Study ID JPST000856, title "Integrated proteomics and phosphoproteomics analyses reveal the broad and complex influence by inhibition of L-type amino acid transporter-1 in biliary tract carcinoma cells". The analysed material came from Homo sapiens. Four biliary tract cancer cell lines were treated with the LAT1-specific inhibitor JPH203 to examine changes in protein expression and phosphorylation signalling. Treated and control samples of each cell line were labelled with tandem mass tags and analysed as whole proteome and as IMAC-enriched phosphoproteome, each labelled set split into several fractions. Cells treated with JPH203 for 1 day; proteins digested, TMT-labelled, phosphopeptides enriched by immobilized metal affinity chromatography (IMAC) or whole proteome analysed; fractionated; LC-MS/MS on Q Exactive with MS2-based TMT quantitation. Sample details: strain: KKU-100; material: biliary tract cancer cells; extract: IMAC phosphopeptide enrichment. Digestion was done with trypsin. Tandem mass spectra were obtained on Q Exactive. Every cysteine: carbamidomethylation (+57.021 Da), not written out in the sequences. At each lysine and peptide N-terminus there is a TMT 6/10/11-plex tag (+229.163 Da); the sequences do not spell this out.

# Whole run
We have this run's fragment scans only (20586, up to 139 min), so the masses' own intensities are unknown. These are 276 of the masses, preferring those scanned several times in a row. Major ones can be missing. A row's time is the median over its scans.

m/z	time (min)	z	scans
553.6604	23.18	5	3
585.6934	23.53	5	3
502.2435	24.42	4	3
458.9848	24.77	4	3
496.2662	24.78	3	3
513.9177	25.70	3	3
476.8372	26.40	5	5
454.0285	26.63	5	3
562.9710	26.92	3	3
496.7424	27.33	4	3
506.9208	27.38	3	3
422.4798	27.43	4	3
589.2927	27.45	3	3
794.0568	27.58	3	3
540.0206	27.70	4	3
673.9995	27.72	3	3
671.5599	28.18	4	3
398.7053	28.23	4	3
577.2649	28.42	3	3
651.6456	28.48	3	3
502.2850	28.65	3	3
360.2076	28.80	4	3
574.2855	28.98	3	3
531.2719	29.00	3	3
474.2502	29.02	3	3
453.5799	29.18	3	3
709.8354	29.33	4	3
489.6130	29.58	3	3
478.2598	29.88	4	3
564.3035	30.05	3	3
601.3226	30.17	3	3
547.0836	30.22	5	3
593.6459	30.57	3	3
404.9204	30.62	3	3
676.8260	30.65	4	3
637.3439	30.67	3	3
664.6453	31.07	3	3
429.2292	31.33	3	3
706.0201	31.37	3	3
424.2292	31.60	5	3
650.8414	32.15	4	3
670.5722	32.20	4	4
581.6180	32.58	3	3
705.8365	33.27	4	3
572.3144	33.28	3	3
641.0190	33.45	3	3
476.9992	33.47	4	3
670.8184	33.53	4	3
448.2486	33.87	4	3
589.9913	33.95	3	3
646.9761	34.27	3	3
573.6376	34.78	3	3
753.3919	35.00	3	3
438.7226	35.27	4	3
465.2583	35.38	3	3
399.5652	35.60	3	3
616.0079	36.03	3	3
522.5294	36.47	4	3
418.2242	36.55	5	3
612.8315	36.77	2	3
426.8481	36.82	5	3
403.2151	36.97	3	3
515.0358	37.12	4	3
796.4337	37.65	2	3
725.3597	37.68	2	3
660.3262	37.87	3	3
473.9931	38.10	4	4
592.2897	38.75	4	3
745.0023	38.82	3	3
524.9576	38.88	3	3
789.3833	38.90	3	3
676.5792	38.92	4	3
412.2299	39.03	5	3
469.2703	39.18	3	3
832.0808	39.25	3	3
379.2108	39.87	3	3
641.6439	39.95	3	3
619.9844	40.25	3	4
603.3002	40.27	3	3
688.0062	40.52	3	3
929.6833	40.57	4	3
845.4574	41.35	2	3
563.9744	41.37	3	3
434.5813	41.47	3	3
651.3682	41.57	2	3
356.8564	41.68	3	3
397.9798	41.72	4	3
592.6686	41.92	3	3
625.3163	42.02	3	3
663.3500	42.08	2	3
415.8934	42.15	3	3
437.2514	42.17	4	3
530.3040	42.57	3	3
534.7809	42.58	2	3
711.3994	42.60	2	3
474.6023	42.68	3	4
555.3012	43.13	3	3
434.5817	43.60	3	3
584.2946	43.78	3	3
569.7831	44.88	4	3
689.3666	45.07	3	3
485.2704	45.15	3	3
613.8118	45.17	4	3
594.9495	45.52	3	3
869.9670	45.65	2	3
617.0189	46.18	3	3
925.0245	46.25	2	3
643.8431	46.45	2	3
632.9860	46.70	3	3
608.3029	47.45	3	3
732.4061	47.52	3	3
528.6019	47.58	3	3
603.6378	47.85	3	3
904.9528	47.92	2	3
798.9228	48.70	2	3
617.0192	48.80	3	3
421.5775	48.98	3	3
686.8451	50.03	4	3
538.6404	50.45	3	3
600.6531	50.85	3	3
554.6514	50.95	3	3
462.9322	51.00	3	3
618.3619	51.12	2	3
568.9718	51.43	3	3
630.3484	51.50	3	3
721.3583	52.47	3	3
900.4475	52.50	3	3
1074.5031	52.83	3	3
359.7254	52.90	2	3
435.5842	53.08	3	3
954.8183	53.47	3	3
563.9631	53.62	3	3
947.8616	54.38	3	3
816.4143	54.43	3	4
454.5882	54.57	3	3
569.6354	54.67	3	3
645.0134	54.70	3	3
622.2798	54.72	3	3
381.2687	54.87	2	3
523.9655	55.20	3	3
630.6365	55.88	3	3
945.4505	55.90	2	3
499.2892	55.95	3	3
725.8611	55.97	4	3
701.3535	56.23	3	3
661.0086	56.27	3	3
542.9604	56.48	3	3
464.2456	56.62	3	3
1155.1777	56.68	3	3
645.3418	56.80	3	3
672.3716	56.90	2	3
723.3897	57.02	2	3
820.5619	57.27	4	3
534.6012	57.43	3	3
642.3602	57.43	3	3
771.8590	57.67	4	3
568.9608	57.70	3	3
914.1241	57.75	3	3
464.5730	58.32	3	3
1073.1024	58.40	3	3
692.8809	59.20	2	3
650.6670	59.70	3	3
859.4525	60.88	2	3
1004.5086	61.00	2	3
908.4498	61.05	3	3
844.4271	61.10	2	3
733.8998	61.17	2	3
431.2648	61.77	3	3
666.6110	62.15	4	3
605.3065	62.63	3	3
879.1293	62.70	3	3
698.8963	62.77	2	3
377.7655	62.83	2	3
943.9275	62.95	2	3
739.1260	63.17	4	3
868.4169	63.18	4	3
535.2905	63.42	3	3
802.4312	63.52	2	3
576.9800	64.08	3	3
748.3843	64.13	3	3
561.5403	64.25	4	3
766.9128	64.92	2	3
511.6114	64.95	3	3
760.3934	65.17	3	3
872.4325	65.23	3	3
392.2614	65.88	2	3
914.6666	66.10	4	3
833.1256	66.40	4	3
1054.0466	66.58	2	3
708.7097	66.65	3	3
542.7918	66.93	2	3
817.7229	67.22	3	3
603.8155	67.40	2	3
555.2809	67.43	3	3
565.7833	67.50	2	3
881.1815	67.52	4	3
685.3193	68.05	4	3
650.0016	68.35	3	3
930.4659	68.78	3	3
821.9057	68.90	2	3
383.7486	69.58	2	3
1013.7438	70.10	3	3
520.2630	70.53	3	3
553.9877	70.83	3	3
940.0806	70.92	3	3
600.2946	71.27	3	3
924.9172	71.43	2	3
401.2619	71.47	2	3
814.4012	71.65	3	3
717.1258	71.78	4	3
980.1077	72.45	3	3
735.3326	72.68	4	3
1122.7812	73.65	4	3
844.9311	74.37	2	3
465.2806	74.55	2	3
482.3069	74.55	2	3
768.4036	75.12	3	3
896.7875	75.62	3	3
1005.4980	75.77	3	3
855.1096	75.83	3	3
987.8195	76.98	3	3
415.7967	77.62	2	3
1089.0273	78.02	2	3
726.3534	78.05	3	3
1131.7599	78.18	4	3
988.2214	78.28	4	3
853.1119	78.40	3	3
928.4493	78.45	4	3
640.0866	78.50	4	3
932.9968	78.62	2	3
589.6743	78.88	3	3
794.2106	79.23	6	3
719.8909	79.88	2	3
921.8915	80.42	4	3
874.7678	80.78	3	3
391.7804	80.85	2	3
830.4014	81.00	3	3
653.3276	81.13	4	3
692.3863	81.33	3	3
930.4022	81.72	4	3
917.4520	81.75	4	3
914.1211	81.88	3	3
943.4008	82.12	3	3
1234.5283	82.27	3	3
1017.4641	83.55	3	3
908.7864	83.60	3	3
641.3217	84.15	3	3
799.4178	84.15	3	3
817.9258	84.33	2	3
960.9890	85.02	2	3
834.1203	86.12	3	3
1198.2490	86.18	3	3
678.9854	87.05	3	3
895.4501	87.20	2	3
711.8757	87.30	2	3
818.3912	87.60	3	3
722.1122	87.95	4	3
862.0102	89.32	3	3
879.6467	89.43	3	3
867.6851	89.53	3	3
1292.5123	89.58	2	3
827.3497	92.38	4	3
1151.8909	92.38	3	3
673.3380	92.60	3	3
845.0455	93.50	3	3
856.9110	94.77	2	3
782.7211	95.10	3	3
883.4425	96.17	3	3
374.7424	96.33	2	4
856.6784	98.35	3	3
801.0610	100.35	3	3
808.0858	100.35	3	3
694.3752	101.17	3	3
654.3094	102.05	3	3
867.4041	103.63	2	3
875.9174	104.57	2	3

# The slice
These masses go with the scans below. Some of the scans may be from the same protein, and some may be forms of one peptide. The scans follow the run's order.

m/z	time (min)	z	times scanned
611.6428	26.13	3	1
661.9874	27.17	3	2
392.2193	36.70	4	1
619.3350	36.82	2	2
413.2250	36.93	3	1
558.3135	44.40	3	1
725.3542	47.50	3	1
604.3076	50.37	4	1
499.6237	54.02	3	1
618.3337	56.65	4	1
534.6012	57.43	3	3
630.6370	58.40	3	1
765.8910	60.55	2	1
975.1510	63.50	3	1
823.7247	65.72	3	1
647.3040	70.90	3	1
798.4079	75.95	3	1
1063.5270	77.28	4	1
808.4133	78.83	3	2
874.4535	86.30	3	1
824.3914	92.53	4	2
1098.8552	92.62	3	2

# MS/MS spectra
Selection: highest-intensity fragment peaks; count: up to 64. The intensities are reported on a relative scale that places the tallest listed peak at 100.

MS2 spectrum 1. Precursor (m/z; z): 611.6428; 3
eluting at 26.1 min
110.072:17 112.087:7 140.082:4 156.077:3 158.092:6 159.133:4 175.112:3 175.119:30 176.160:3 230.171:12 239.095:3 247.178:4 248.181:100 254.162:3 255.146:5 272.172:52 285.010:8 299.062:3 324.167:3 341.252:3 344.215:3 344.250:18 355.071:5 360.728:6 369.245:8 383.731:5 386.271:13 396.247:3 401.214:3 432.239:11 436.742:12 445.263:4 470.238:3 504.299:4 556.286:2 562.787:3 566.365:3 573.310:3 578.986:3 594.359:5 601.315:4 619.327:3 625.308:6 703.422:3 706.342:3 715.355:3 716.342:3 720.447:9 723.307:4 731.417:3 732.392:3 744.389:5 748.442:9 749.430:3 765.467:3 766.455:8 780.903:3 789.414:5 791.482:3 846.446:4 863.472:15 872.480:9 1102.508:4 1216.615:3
Rank 1: none found

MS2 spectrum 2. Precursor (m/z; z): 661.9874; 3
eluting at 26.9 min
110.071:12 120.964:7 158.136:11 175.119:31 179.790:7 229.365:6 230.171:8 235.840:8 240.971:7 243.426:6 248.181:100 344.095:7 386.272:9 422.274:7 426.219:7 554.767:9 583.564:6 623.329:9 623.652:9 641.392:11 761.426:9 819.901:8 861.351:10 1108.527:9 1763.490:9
Rank 1: none found

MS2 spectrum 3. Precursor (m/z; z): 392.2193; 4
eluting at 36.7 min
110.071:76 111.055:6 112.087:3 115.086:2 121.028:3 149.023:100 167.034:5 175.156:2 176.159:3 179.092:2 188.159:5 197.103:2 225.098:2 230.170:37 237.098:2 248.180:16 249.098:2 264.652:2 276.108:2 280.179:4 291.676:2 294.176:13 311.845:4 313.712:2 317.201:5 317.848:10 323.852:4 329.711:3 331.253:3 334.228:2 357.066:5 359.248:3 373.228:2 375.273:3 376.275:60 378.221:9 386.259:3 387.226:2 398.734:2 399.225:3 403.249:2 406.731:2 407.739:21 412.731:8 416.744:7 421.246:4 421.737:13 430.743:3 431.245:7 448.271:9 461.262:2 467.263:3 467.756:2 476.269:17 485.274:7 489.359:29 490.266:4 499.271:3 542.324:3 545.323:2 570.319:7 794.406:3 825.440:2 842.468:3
Rank 1: SNRVS[+79.9663]SHLK
Reliability: 65%
Close rivals: SNRVSS[+79.9663]HLK (35%)
Too few site-determining ions to place the modification firmly.
Protein: Dynamin-binding protein (DNMBP, Q6XZF7)
Explained peaks, taking the likeliest candidate: imm H at 110.071, imm R-NH3 at 112.087, int(SH-CO) at 197.103, int(SH) at 225.098, tag ion at 230.170, b3^2+ at 294.176, y3^2+ at 313.712, b1 at 317.201, y1-NH3 at 359.248, y1 at 376.275, b5-H3PO4^2+ at 378.221, a2 at 403.249, b6-H3PO4^2+ at 421.737, b2 at 431.245, y2 at 489.359, y6^2+ at 490.266, b3-NH3 at 570.319, b6-H3PO4 at 842.468

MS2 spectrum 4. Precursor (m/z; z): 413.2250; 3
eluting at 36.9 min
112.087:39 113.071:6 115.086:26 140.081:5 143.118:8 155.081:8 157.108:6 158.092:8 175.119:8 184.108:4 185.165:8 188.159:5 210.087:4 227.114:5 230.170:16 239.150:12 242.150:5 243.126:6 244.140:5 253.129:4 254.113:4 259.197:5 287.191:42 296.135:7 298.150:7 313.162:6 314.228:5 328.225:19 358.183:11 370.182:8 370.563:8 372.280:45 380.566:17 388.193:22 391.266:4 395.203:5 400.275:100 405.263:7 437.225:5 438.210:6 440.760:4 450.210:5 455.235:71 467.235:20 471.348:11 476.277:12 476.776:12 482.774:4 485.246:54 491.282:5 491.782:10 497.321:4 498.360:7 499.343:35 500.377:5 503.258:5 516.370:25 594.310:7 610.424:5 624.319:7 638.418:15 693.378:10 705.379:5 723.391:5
Rank 1: GLVRPGSS[+79.9663]R
Reliability: 90%
Close rivals: GLVRPGS[+79.9663]SR (10%)
Too few site-determining ions to place the modification firmly.
Protein: YLP motif-containing protein 1 (YLPM1, P49750)
Explained peaks, taking the likeliest candidate: imm R-NH3 at 112.087, int(PG) at 155.081, y1-H2O at 157.108, y1-NH3 at 158.092, y1 at 175.119, tag ion at 230.170, y5-H3PO4^2+ at 243.126, y2-H3PO4 at 244.140, a1 at 259.197, b1 at 287.191, b4^2+ at 328.225, a2 at 372.280, prec-H3PO4^3+ at 380.566, y4-H3PO4 at 388.193, b2 at 400.275, b6^2+ at 405.263, y8-H2O^2+ at 467.235, a3 at 471.348, y5-H3PO4 at 485.246, b3 at 499.343, b4-NH3 at 638.418

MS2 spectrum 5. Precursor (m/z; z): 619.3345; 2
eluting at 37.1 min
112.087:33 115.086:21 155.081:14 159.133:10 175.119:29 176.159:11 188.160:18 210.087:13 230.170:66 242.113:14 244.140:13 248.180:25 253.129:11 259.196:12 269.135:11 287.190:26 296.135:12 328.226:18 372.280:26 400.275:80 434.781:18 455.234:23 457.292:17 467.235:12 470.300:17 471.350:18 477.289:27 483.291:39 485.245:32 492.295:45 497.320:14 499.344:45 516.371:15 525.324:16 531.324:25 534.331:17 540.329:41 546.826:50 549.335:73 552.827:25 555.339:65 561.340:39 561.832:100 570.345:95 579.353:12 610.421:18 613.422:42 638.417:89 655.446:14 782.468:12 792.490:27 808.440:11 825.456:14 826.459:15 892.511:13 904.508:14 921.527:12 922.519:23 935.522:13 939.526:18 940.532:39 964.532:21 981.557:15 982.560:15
Same neutral mass as scan 4, in a different charge state and at about the same time. Recurring here: that scan's b1, b2, b3, b4^2+ and y1.
Rank 1: GLVRPGSS[+79.9663]R
Reliability: 90%
Close rivals: GLVRPGS[+79.9663]SR (10%)
Too few site-determining ions to place the modification firmly.
Protein: YLP motif-containing protein 1 (YLPM1, P49750)
Explained peaks, taking the likeliest candidate: imm R-NH3 at 112.087, y1 at 175.119, tag ion at 230.170, int(PGS) at 242.113, y2-H3PO4 at 244.140, a1 at 259.196, b1 at 287.190, b4^2+ at 328.226, a2 at 372.280, b2 at 400.275, y8-H2O^2+ at 467.235, a3 at 471.350, b8-H3PO4^2+ at 483.291, y5-H3PO4 at 485.245, b3 at 499.344, prec-H3PO4^2+ at 570.345, b4-NH3 at 638.417, b4 at 655.446, b6-NH3 at 792.490

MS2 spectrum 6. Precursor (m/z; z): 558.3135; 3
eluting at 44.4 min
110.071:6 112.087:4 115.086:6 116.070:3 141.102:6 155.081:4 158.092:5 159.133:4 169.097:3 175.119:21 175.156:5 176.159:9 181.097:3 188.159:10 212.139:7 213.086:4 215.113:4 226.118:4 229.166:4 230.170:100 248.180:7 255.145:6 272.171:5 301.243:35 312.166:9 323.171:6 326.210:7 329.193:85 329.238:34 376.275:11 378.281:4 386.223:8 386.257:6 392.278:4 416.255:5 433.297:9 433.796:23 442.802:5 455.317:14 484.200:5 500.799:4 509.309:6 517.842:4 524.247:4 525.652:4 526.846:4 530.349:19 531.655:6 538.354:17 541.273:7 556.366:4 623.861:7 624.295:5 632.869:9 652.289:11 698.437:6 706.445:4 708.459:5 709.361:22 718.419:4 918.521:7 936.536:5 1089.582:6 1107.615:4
Rank 1: VPKT[+79.9663]PAPDGPR
Reliability: 99%
Protein: Patatin-like phospholipase domain-containing protein 6 (PNPLA6, Q8IY17)
Explained peaks: imm R-NH3 at 112.087, int(PA-CO) at 141.102, int(GP) at 155.081, y1-NH3 at 158.092, int(PA) at 169.097, y1 at 175.119, int(PD) at 213.086, tag ion at 230.170, y2-NH3 at 255.145, y2 at 272.171, a1 at 301.243, y3-NH3 at 312.166, y3 at 329.193, b1 at 329.238, b3^2+ at 392.278, b4-H3PO4^2+ at 433.796, int(PK) at 455.317, b6-H3PO4^2+ at 517.842, y5-NH3 at 524.247, prec-H3PO4^3+ at 525.652, y5 at 541.273, y10-H3PO4^2+ at 623.861, y7 at 709.361

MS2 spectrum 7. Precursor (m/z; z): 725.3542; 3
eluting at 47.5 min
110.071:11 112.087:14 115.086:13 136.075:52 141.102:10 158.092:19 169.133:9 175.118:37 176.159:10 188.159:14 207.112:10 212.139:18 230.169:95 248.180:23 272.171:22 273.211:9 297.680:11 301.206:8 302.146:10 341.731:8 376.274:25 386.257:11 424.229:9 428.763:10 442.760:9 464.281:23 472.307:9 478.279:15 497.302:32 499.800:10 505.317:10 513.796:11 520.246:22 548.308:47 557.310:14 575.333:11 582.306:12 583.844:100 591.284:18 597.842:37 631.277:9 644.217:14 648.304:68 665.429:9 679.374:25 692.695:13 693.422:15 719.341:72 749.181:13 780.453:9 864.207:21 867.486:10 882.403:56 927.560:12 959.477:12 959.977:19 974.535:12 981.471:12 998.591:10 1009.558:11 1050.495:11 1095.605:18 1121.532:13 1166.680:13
Rank 1: GARPVSSAAS[+79.9663]VYAGAGGSGSR
Reliability: 99%
Protein: Keratin, type I cytoskeletal 18 (KRT18, P05783) (or a close relative)
Explained peaks: imm R-NH3 at 112.087, imm Y at 136.075, y1-NH3 at 158.092, y1 at 175.118, tag ion at 230.169, b4-NH3^2+ at 297.680, y3-NH3 at 302.146, b7^2+ at 442.760, b8^2+ at 478.279, b3-NH3 at 497.302, b9^2+ at 513.796, y6 at 520.246, b10-H3PO4^2+ at 548.308, y7 at 591.284, b11-H3PO4^2+ at 597.842, y8-NH3 at 631.277, y8 at 648.304, b12-H3PO4^2+ at 679.374, prec-H3PO4^3+ at 692.695, b5-NH3 at 693.422, y9 at 719.341, b6-NH3 at 780.453, b7-NH3 at 867.486, y10 at 882.403, y11 at 981.471, b9-NH3 at 1009.558, y12-H3PO4 at 1050.495, b10-H3PO4 at 1095.605, y13-H3PO4 at 1121.532

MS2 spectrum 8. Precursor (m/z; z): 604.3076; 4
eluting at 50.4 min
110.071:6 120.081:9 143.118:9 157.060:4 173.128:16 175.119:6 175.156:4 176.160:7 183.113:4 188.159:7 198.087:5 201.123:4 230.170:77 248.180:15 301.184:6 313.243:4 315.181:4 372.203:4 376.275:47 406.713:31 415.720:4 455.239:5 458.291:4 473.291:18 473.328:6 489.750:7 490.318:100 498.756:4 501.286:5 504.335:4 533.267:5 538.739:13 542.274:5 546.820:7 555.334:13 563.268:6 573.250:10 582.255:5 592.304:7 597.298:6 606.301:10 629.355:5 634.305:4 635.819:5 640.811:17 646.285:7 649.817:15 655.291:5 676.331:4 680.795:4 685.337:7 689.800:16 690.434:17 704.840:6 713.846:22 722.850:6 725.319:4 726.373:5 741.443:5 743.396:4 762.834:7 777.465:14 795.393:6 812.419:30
Rank 1: NRENS[+79.9663]PSSQSAGLSSINK
Reliability: 98%
Protein: Zinc finger protein 106 (ZNF106, Q9H2Y7)
Explained peaks: int(LS-CO) at 173.128, int(LS-H2O) at 183.113, int(LS) at 201.123, tag ion at 230.170, b3^2+ at 315.181, b4^2+ at 372.203, y1 at 376.275, b5-H3PO4^2+ at 406.713, b6-H3PO4^2+ at 455.239, y2-NH3 at 473.291, y2 at 490.318, b7-H3PO4^2+ at 498.756, b7-H2O^2+ at 538.739, b8-H3PO4^2+ at 542.274, b8-H2O^2+ at 582.255, b9-H3PO4^2+ at 606.301, b3 at 629.355, b9-H2O^2+ at 646.285, b10-H3PO4^2+ at 649.817, b9^2+ at 655.291, b11-H3PO4^2+ at 685.337, b10-H2O^2+ at 689.800, y4 at 690.434, b12-H3PO4^2+ at 713.846, b11-H2O^2+ at 725.319, b4-NH3 at 726.373, b4 at 743.396, b12^2+ at 762.834, y5 at 777.465, b5-H3PO4 at 812.419

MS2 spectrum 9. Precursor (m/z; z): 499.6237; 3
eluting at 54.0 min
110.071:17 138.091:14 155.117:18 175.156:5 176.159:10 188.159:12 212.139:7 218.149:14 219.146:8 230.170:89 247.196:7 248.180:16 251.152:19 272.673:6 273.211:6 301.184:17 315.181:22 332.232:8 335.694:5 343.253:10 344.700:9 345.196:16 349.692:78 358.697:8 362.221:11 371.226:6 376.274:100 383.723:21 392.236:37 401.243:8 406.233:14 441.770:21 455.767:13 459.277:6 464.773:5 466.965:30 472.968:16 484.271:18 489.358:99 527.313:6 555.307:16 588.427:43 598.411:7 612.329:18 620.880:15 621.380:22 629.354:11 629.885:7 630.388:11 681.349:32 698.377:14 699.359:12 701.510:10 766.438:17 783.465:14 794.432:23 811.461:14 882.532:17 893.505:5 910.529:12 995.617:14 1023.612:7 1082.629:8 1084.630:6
Rank 1: DRAGS[+79.9663]IVLK
Reliability: 99%
Protein: Actin-related protein 2/3 complex subunit 5 (ARPC5, O15511)
Explained peaks: tag ion at 230.170, b2^2+ at 251.152, b4^2+ at 315.181, b1 at 345.196, b5-H3PO4^2+ at 349.692, y1 at 376.274, b6-H3PO4^2+ at 406.233, b7-H3PO4^2+ at 455.767, prec-H3PO4^3+ at 466.965, b2-NH3 at 484.271, y2 at 489.358, b3-NH3 at 555.307, y3 at 588.427, b4-NH3 at 612.329, b4 at 629.354, b5-H3PO4 at 698.377, y4 at 701.510, b6-H3PO4 at 811.461, b7-H3PO4 at 910.529, b8-H3PO4 at 1023.612

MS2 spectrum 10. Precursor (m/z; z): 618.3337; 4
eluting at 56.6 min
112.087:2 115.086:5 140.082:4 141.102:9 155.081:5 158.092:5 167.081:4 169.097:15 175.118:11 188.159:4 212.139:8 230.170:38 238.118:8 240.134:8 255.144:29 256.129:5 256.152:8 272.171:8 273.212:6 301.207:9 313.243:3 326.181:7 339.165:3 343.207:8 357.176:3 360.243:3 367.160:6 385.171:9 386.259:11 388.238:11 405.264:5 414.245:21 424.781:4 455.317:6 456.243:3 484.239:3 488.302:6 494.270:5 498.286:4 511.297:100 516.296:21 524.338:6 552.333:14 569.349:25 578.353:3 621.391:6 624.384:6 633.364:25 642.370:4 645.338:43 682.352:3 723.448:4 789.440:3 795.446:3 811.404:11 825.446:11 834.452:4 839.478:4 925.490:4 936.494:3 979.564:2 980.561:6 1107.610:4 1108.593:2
Rank 1: ASQEPS[+79.9663]PKPGTEVIPAAPR
Reliability: 99%
Protein: FLYWCH family member 2 (FLYWCH2, Q96CP2)
Explained peaks: imm R-NH3 at 112.087, int(PA-CO) at 141.102, int(PG) at 155.081, y1-NH3 at 158.092, int(PA) at 169.097, y1 at 175.118, tag ion at 230.170, int(PGT-H2O) at 238.118, int(PAA) at 240.134, y2-NH3 at 255.144, int(PGT) at 256.129, y5^2+ at 256.152, y2 at 272.171, a1 at 273.212, b1 at 301.207, y3-NH3 at 326.181, y3 at 343.207, a2 at 360.243, int(PGTE) at 385.171, b2 at 388.238, y4 at 414.245, int(PK) at 455.317, int(PGTEV) at 484.239, a3 at 488.302, y5-NH3 at 494.270, b3-H2O at 498.286, y5 at 511.297, b3 at 516.296, y6 at 624.384, b8-H3PO4^2+ at 633.364, b4 at 645.338, b8^2+ at 682.352, y7 at 723.448, b12-H3PO4^2+ at 825.446, int(PKPGTE) at 839.478, y11 at 1107.610

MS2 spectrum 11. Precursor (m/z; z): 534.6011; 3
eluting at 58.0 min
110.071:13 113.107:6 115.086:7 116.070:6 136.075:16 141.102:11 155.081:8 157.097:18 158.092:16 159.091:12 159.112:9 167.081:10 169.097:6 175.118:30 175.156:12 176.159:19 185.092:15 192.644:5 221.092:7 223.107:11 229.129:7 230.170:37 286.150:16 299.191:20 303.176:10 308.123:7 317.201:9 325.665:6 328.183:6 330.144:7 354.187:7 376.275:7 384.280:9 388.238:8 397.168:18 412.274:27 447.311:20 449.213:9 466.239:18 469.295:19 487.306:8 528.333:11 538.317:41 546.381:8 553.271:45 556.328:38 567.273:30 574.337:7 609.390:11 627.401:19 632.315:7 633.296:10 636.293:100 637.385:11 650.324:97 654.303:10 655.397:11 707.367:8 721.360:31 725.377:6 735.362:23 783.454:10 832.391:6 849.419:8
Rank 1: S[+79.9663]LGSVQAPSYGAR
Reliability: 99%
Protein: Keratin, type I cytoskeletal 18 (KRT18, P05783) (or a close relative)
Explained peaks: imm Y at 136.075, int(AP-CO) at 141.102, int(PS-CO) at 157.097, y1-NH3 at 158.092, int(PS-H2O) at 167.081, int(AP) at 169.097, y1 at 175.118, int(PS) at 185.092, int(YG) at 221.092, y2-NH3 at 229.129, tag ion at 230.170, y3-NH3 at 286.150, y3 at 303.176, int(SYG) at 308.123, y6^2+ at 325.665, b1 at 397.168, b2-H3PO4 at 412.274, y4-NH3 at 449.213, y4 at 466.239, b3-H3PO4 at 469.295, y5 at 553.271, b4-H3PO4 at 556.328, b3 at 567.273, y6-H2O at 632.315, y6-NH3 at 633.296, b4-H2O at 636.293, y6 at 650.324, b4 at 654.303, b5-H3PO4 at 655.397, y7 at 721.360, b5-H2O at 735.362, b6-H3PO4 at 783.454, y8-NH3 at 832.391, y8 at 849.419

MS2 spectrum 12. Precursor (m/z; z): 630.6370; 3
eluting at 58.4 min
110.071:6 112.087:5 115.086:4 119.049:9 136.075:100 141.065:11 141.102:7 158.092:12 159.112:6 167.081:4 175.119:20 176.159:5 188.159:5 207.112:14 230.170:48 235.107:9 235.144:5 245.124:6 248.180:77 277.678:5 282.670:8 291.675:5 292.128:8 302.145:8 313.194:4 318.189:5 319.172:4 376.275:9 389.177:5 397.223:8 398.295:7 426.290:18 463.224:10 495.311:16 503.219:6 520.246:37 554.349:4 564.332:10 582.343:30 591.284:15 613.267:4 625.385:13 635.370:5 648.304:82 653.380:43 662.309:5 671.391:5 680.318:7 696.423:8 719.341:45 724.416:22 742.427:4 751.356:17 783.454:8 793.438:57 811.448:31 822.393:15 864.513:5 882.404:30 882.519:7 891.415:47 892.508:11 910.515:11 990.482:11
Relative to scan 7, this peptide measures about 284.15 Da lighter. Recurring here: that scan's y1, y6, y7, y8, y9 and y10.
Rank 1: PVS[+79.9663]SAASVYAGAGGSGSR
Reliability: 95%
Protein: Keratin, type I cytoskeletal 18 (KRT18, P05783) (or a close relative)
Explained peaks: imm R-NH3 at 112.087, imm Y at 136.075, y1-NH3 at 158.092, y1 at 175.119, int(YA-CO) at 207.112, tag ion at 230.170, int(YA) at 235.107, y2-NH3 at 245.124, int(YAG) at 292.128, y3-NH3 at 302.145, y3 at 319.172, y4-NH3 at 389.177, a2 at 398.295, b2 at 426.290, y5 at 463.224, b3-H3PO4 at 495.311, y6-NH3 at 503.219, y6 at 520.246, b4-H3PO4 at 582.343, y7 at 591.284, y8 at 648.304, b5-H3PO4 at 653.380, b4-H2O at 662.309, b4 at 680.318, y9 at 719.341, b6-H3PO4 at 724.416, b5 at 751.356, b7-H3PO4 at 811.448, b6 at 822.393, y10 at 882.404, b7-H2O at 891.415, b8-H3PO4 at 910.515, b8-H2O at 990.482

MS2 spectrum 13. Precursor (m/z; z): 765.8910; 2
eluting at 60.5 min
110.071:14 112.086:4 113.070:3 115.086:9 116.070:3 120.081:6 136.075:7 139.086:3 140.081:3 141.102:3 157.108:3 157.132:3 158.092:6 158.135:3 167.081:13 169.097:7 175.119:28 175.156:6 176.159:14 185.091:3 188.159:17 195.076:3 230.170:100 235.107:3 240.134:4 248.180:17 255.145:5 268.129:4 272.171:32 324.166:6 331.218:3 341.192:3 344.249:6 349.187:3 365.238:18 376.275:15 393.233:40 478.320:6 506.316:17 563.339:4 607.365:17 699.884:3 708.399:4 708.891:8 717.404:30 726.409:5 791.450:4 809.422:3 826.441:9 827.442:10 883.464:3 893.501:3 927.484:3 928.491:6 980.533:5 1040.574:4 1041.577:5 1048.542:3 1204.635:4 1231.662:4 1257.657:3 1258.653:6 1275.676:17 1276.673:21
Rank 1: YITPSTSLS[+79.9663]PR
Reliability: 85%
Close rivals: YITPSTS[+79.9663]LSPR (5%)
Too few site-determining ions to place the modification firmly.
Protein: YLP motif-containing protein 1 (YLPM1, P49750)
Explained peaks, taking the likeliest candidate: imm R-NH3 at 112.086, imm Y at 136.075, y1-H2O at 157.108, y1-NH3 at 158.092, y1 at 175.119, tag ion at 230.170, y2-NH3 at 255.145, y2 at 272.171, y3-H3PO4 at 341.192, a1 at 365.238, b1 at 393.233, a2 at 478.320, b2 at 506.316, b3 at 607.365, b5 at 791.450, y8-H3PO4 at 826.441, y9-H3PO4 at 927.484, y10-H3PO4 at 1040.574, y10-H3PO4 13C at 1041.577

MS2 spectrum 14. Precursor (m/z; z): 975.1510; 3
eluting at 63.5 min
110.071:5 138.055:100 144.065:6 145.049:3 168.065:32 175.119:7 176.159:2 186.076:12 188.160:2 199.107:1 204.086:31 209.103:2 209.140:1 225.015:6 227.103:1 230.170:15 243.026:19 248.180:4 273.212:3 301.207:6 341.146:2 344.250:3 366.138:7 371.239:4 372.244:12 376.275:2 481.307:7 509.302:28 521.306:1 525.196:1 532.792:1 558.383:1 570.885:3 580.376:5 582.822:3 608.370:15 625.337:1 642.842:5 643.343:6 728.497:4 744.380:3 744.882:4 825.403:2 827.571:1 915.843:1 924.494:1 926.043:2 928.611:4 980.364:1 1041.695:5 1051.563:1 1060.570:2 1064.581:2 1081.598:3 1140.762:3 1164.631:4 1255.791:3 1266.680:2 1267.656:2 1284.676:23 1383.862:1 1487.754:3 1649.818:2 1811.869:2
Rank 1: AAHVPENS[+79.9663]DT[+79.9663]EQDVLTVKPVR
Reliability: 99%
Protein: Zinc finger protein 106 (ZNF106, Q9H2Y7)
Explained peaks: imm H at 110.071, y1 at 175.119, tag ion at 230.170, a1 at 273.212, b1 at 301.207, int(PEN) at 341.146, a2 at 344.250, y3 at 371.239, b2 at 372.244, a3 at 481.307, b3 at 509.302, int(TVK) at 558.383, y8^2+ at 570.885, a4 at 580.376, b4 at 608.370, y4 at 728.497, y5 at 827.571, y6 at 928.611, y7 at 1041.695, y8 at 1140.762, y9 at 1255.791

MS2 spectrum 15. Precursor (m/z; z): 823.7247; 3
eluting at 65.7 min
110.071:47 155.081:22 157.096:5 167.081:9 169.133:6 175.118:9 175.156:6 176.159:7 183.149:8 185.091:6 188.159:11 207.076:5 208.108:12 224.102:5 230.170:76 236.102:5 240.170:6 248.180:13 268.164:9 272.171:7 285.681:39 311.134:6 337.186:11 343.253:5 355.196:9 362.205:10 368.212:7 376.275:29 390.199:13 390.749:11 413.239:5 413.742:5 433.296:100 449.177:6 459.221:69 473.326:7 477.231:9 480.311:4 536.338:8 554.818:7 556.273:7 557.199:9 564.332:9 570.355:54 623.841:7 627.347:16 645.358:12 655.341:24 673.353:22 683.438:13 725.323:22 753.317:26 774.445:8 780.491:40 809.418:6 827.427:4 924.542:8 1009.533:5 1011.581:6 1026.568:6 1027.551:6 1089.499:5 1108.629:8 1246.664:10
Rank 1: CS[+79.9663]PVPGLSSS[+79.9663]PSGSPLHGK
Reliability: 60%
Close rivals: CS[+79.9663]PVPGLS[+79.9663]SSPSGSPLHGK (20%); CS[+79.9663]PVPGLSS[+79.9663]SPSGSPLHGK (15%)
Too few site-determining ions to place the modification firmly.
Protein: BCAS3 microtubule associated cell migration factor (BCAS3, Q9H6U6)
Explained peaks, taking the likeliest candidate: imm H at 110.071, int(PG) at 155.081, int(PS-CO) at 157.096, int(PS-H2O) at 167.081, int(PS) at 185.091, tag ion at 230.170, int(PGL) at 268.164, y3^2+ at 285.681, int(PGLS) at 355.196, a1 at 362.205, y1 at 376.275, b1 at 390.199, y5^2+ at 390.749, y2 at 433.296, b2-H3PO4 at 459.221, y9^2+ at 554.818, b3-H3PO4 at 556.273, b2 at 557.199, y3 at 570.355, b4-H3PO4 at 655.341, y4 at 683.438, a4 at 725.323, b4 at 753.317, y5 at 780.491, b6-H3PO4 at 809.418, y7 at 924.542, b8-H3PO4 at 1009.533, y8 at 1011.581, b8-H2O at 1089.499, y9 at 1108.629

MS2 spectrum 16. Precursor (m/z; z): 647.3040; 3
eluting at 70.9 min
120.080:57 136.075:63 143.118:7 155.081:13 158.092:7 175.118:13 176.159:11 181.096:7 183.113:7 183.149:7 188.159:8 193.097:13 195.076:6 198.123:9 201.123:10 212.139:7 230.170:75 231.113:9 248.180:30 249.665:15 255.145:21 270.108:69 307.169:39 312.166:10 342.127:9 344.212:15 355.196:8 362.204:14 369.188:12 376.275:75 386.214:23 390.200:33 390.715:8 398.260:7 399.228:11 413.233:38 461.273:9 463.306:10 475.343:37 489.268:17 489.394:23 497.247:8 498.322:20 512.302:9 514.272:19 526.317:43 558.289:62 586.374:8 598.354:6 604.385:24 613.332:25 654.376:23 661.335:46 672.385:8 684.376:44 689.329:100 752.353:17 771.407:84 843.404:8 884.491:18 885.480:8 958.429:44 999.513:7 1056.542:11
Rank 1: CVS[+79.9663]MPGDISGLQGGPR
Reliability: 99%
Protein: Patatin-like phospholipase domain-containing protein 6 (PNPLA6, Q8IY17)
Explained peaks: y1-NH3 at 158.092, y1 at 175.118, tag ion at 230.170, y2-NH3 at 255.145, int(PGD) at 270.108, y3-NH3 at 312.166, a1 at 362.204, y4-NH3 at 369.188, y4 at 386.214, b1 at 390.200, a2 at 461.273, b2 at 489.268, y5-NH3 at 497.247, y5 at 514.272, b3-H3PO4 at 558.289, y7 at 684.376, b4-H3PO4 at 689.329, y8 at 771.407, b6-H3PO4 at 843.404, y9 at 884.491, b7-H3PO4 at 958.429, y10 at 999.513, y11 at 1056.542

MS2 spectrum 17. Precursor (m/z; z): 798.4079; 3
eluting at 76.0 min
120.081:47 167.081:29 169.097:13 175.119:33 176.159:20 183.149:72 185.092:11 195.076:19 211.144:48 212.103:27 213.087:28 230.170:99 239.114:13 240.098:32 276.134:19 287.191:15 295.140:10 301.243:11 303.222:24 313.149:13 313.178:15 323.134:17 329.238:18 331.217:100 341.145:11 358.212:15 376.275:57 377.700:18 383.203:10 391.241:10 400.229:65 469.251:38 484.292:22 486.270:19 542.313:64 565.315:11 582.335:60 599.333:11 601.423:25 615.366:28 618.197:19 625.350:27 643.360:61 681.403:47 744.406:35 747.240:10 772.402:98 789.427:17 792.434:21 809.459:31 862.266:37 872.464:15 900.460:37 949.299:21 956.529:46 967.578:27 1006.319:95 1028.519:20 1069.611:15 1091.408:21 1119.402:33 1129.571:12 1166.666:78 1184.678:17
Rank 1: TPNTEQQTPLFQVIS[+79.9663]PQR
Reliability: 99%
Protein: mRNA-decapping enzyme 1B (DCP1B, Q8IZD4)
Explained peaks: imm F at 120.081, y1 at 175.119, int(PL-CO) at 183.149, int(PL) at 211.144, int(PN) at 212.103, tag ion at 230.170, int(FQ) at 276.134, int(PNT-H2O) at 295.140, a1 at 303.222, int(PNT) at 313.149, b1 at 331.217, int(PLF) at 358.212, y3-NH3 at 383.203, y3 at 400.229, y4-H3PO4 at 469.251, int(PLFQ) at 486.270, b3 at 542.313, y5-H3PO4 at 582.335, a4 at 615.366, b4-H2O at 625.350, b4 at 643.360, y6-H3PO4 at 681.403, a5 at 744.406, b5 at 772.402, y7-H3PO4 at 809.459, a6 at 872.464, b6 at 900.460, y8-H3PO4 at 956.529, b7 at 1028.519, y9-H3PO4 at 1069.611, b8 at 1129.571, y10-H3PO4 at 1166.666

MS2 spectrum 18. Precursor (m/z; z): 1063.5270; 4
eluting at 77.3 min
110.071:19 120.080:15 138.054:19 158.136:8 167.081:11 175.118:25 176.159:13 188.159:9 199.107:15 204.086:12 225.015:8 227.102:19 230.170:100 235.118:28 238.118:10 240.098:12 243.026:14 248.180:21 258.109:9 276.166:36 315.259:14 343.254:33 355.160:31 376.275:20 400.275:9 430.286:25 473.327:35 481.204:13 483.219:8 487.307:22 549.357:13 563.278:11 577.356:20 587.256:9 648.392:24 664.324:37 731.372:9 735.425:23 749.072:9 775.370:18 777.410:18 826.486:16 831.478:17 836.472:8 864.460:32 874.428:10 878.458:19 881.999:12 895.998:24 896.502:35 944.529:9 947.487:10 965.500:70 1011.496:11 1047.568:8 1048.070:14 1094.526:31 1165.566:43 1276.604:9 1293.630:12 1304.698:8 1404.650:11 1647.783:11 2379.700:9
Rank 1: LSFASETPLEKEPHS[+79.9663]PADQPEQQAESTLTSAETR isolated at M+1
Reliability: 95%
Protein: Zinc finger protein 106 (ZNF106, Q9H2Y7)
Explained peaks: imm H at 110.071, imm F at 120.080, y1 at 175.118, int(TP) at 199.107, int(EP) at 227.102, tag ion at 230.170, int(PH) at 235.118, int(EQ-H2O) at 240.098, int(EQ) at 258.109, y2 at 276.166, a1 at 315.259, b1 at 343.254, int(QPE) at 355.160, b2 at 430.286, int(QPEQ) at 483.219, int(EK) at 487.307, a3 at 549.357, y5 at 563.278, b3 at 577.356, b4 at 648.392, y6 at 664.324, b15^3+ at 731.372, b5 at 735.425, y7 at 777.410, int(PLEKE) at 826.486, b11^2+ at 831.478, a6 at 836.472, b6 at 864.460, y8 at 878.458, b12^2+ at 895.998, b12^2+ 13C at 896.502, b13^2+ at 944.529, b7 at 965.500, b15-H3PO4^2+ at 1047.568, b15-H3PO4^2+ 13C at 1048.070, y10 at 1094.526, y11 at 1165.566, y12-NH3 at 1276.604, y12 at 1293.630, b10 at 1304.698, y13-NH3 at 1404.650, y15 at 1647.783

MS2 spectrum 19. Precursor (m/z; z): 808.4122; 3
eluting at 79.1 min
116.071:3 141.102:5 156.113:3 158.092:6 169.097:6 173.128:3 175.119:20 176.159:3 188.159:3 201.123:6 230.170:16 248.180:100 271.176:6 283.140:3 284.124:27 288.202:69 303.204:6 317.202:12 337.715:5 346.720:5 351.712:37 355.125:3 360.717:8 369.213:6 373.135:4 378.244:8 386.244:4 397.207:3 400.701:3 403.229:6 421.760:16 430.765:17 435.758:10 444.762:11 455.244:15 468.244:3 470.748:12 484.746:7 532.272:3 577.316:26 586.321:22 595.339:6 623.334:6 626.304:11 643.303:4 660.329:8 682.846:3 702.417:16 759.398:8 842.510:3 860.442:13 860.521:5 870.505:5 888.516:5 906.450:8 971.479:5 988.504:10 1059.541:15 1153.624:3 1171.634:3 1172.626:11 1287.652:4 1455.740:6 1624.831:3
Rank 1: unidentified

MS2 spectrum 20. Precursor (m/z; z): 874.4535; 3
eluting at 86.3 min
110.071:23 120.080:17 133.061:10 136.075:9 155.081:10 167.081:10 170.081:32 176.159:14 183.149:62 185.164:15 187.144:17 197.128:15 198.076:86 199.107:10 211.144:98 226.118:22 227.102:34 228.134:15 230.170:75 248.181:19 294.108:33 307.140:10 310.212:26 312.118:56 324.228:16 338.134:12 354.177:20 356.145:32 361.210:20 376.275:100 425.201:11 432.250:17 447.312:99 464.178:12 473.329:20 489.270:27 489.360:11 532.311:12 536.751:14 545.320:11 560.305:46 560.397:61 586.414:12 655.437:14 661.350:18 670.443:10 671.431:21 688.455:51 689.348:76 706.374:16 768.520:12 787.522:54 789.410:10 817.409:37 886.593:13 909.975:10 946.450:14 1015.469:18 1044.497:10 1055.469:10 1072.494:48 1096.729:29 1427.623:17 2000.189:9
Rank 1: MAGAEQES[+79.9663]GPEEPLVVQLAK
Reliability: 90%
Protein: Cytokine receptor-like factor 2 (CRLF2, Q9HC73)
Explained peaks: int(GP) at 155.081, int(PL-CO) at 183.149, int(PE-CO) at 199.107, int(PL) at 211.144, int(PE) at 227.102, int(VQ) at 228.134, tag ion at 230.170, int(PLV) at 310.212, int(PEE-H2O) at 338.134, int(PEE) at 356.145, b1 at 361.210, y1 at 376.275, b2 at 432.250, y2 at 447.312, b3 at 489.270, a4 at 532.311, b4 at 560.305, y3 at 560.397, a5 at 661.350, y4-H2O at 670.443, y4-NH3 at 671.431, y4 at 688.455, b5 at 689.348, y5 at 787.522, a6 at 789.410, b6 at 817.409, y6 at 886.593, b7 at 946.450, b8-H3PO4 at 1015.469, b9-H3PO4 at 1072.494, y8 at 1096.729, b12-H3PO4 at 1427.623

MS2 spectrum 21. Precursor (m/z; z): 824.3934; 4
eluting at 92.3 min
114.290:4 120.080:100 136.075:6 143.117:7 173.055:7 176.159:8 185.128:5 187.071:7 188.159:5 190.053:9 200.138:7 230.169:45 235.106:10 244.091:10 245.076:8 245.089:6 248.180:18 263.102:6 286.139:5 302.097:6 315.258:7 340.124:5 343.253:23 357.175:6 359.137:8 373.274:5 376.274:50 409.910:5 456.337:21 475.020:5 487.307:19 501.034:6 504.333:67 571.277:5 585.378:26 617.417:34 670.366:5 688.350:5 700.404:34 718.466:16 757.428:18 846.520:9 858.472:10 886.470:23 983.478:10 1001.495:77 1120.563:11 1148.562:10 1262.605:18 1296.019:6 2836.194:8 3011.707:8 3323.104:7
Rank 1: LLEDGEDFNLGDALDS[+79.9663]SNSM[+15.9949]QTIQK
Reliability: 35%
Close rivals: LLEDGEDFNLGDALDSS[+79.9663]NSM[+15.9949]QTIQK (35%); LLEDGEDFNLGDALDSSNS[+79.9663]M[+15.9949]QTIQK (30%)
Too few site-determining ions to place the modification firmly.
Protein: Keratin, type I cytoskeletal 18 (KRT18, P05783) (or a close relative)
Explained peaks, taking the likeliest candidate: imm F at 120.080, int(DG) at 173.055, int(AL) at 185.128, int(GE) at 187.071, tag ion at 230.169, int(DF-CO) at 235.106, int(GDA) at 244.091, int(ED) at 245.076, int(DF) at 263.102, int(LGD) at 286.139, int(EDG) at 302.097, a1 at 315.258, b1 at 343.253, int(LGDA) at 357.175, y1 at 376.274, b2 at 456.337, y2-NH3 at 487.307, y2 at 504.333, b3 at 585.378, y3 at 617.417, b4 at 700.404, y4 at 718.466, b5 at 757.428, y5 at 846.520, a6 at 858.472, b6 at 886.470, b7-H2O at 983.478, b7 at 1001.495, a8 at 1120.563, b8 at 1148.562, b9 at 1262.605

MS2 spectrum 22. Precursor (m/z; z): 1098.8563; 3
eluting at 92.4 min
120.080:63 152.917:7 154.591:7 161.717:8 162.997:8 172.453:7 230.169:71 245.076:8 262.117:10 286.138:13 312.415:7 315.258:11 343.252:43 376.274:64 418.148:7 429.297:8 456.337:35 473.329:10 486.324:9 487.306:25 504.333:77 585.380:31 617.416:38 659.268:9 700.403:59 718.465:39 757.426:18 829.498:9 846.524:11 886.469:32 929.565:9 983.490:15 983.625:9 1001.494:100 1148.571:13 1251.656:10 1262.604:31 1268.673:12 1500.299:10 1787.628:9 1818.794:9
Rank 1: LLEDGEDFNLGDALDS[+79.9663]SNSM[+15.9949]QTIQK
Reliability: 35%
Close rivals: LLEDGEDFNLGDALDSS[+79.9663]NSM[+15.9949]QTIQK (30%); LLEDGEDFNLGDALDSSNS[+79.9663]M[+15.9949]QTIQK (30%)
Too few site-determining ions to place the modification firmly.
Protein: Keratin, type I cytoskeletal 18 (KRT18, P05783) (or a close relative)
Explained peaks, taking the likeliest candidate: imm F at 120.080, tag ion at 230.169, int(ED) at 245.076, int(FN) at 262.117, int(LGD) at 286.138, a1 at 315.258, b1 at 343.252, y1 at 376.274, b2 at 456.337, y2-H2O at 486.324, y2-NH3 at 487.306, y2 at 504.333, b3 at 585.380, y3 at 617.416, b4 at 700.403, y4 at 718.465, b5 at 757.426, y5-NH3 at 829.498, y5 at 846.524, b6 at 886.469, y6-CH4SO at 929.565, b7-H2O at 983.490, b7 at 1001.494, b8 at 1148.571, b9 at 1262.604

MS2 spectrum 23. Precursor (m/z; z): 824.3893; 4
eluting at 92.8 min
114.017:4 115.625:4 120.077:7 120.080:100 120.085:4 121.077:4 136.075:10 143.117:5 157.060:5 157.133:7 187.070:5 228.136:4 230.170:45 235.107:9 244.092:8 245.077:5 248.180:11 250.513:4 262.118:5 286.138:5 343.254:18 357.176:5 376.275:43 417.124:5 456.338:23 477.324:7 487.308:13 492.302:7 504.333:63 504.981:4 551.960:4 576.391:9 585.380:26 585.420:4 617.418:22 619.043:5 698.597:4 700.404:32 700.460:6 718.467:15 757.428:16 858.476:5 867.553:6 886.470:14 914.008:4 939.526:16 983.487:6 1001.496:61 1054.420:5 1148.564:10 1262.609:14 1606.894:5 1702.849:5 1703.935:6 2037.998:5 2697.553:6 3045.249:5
Rank 1: LLEDGEDFNLGDALDSSNS[+79.9663]M[+15.9949]QTIQK
Reliability: 35%
Close rivals: LLEDGEDFNLGDALDS[+79.9663]SNSM[+15.9949]QTIQK (30%); LLEDGEDFNLGDALDSS[+79.9663]NSM[+15.9949]QTIQK (30%)
Too few site-determining ions to place the modification firmly.
Protein: Keratin, type I cytoskeletal 18 (KRT18, P05783) (or a close relative)
Explained peaks, taking the likeliest candidate: imm F at 120.080, int(GE) at 187.070, int(NL) at 228.136, tag ion at 230.170, int(GDA) at 244.092, int(ED) at 245.077, int(FN) at 262.118, int(LGD) at 286.138, b1 at 343.254, int(LGDA) at 357.176, y1 at 376.275, int(DGED) at 417.124, b2 at 456.338, y2-NH3 at 487.308, y2 at 504.333, b3 at 585.380, y3 at 617.418, b4 at 700.404, y4-H2O at 700.460, y4 at 718.467, b5 at 757.428, a6 at 858.476, b6 at 886.470, b7-H2O at 983.487, b7 at 1001.496, b8 at 1148.564, b9 at 1262.609

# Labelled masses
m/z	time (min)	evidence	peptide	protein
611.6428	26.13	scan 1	unknown	-
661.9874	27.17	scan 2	unknown	-
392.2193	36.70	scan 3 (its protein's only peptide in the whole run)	SNRVS[+79.9663]SHLK (site uncertain)	DNMBP (rests on one peptide)
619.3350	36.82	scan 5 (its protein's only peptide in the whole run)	GLVRPGSS[+79.9663]R (site uncertain)	YLPM1 (rests on one peptide)
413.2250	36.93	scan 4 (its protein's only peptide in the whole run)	GLVRPGSS[+79.9663]R (site uncertain)	YLPM1 (rests on one peptide)
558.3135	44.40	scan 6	VPKT[+79.9663]PAPDGPR	PNPLA6
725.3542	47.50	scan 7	GARPVSSAAS[+79.9663]VYAGAGGSGSR	KRT18 (or a close relative)
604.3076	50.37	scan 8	NRENS[+79.9663]PSSQSAGLSSINK	ZNF106
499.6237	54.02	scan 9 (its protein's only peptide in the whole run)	DRAGS[+79.9663]IVLK	ARPC5 (rests on one peptide)
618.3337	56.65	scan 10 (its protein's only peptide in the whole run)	ASQEPS[+79.9663]PKPGTEVIPAAPR	FLYWCH2 (rests on one peptide)
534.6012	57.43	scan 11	S[+79.9663]LGSVQAPSYGAR	KRT18 (or a close relative)
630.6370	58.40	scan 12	PVS[+79.9663]SAASVYAGAGGSGSR	KRT18 (or a close relative)
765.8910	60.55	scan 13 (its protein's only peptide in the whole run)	YITPSTSLS[+79.9663]PR (site uncertain)	YLPM1 (rests on one peptide)
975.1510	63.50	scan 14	AAHVPENS[+79.9663]DT[+79.9663]EQDVLTVKPVR	ZNF106
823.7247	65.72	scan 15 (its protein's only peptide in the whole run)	CS[+79.9663]PVPGLSSS[+79.9663]PSGSPLHGK (site uncertain)	BCAS3 (rests on one peptide)
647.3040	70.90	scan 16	CVS[+79.9663]MPGDISGLQGGPR	PNPLA6
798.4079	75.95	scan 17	TPNTEQQTPLFQVIS[+79.9663]PQR	DCP1B
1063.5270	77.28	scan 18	LSFASETPLEKEPHS[+79.9663]PADQPEQQAESTLTSAETR isolated at M+1	ZNF106
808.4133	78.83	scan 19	unknown	-
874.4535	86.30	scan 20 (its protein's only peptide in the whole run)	MAGAEQES[+79.9663]GPEEPLVVQLAK	CRLF2 (rests on one peptide)
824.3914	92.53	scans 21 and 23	LLEDGEDFNLGDALDS[+79.9663]SNSM[+15.9949]QTIQK (site uncertain)	KRT18 (or a close relative)
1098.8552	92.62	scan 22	LLEDGEDFNLGDALDS[+79.9663]SNSM[+15.9949]QTIQK (site uncertain)	KRT18 (or a close relative)

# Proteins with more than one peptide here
- Scans 4, 5 and 13: 2 peptides of YLP motif-containing protein 1 (YLPM1, P49750). These scans cover residues 821-831 and 1082-1090 of its 2146 residues.
- Scans 6 and 16: 2 peptides of Patatin-like phospholipase domain-containing protein 6 (PNPLA6, Q8IY17). These scans cover residues 85-95 and 418-433 of its 1375 residues.
- Scans 7, 11, 12, 21, 22 and 23: 4 peptides of Keratin, type I cytoskeletal 18 (KRT18, P05783). These scans cover residues 15-45 and 383-407 of its 430 residues.
- Scans 8, 14 and 18: 3 peptides of Zinc finger protein 106 (ZNF106, Q9H2Y7). These scans cover residues 1275-1292, 1314-1347 and 1363-1383 of its 1883 residues.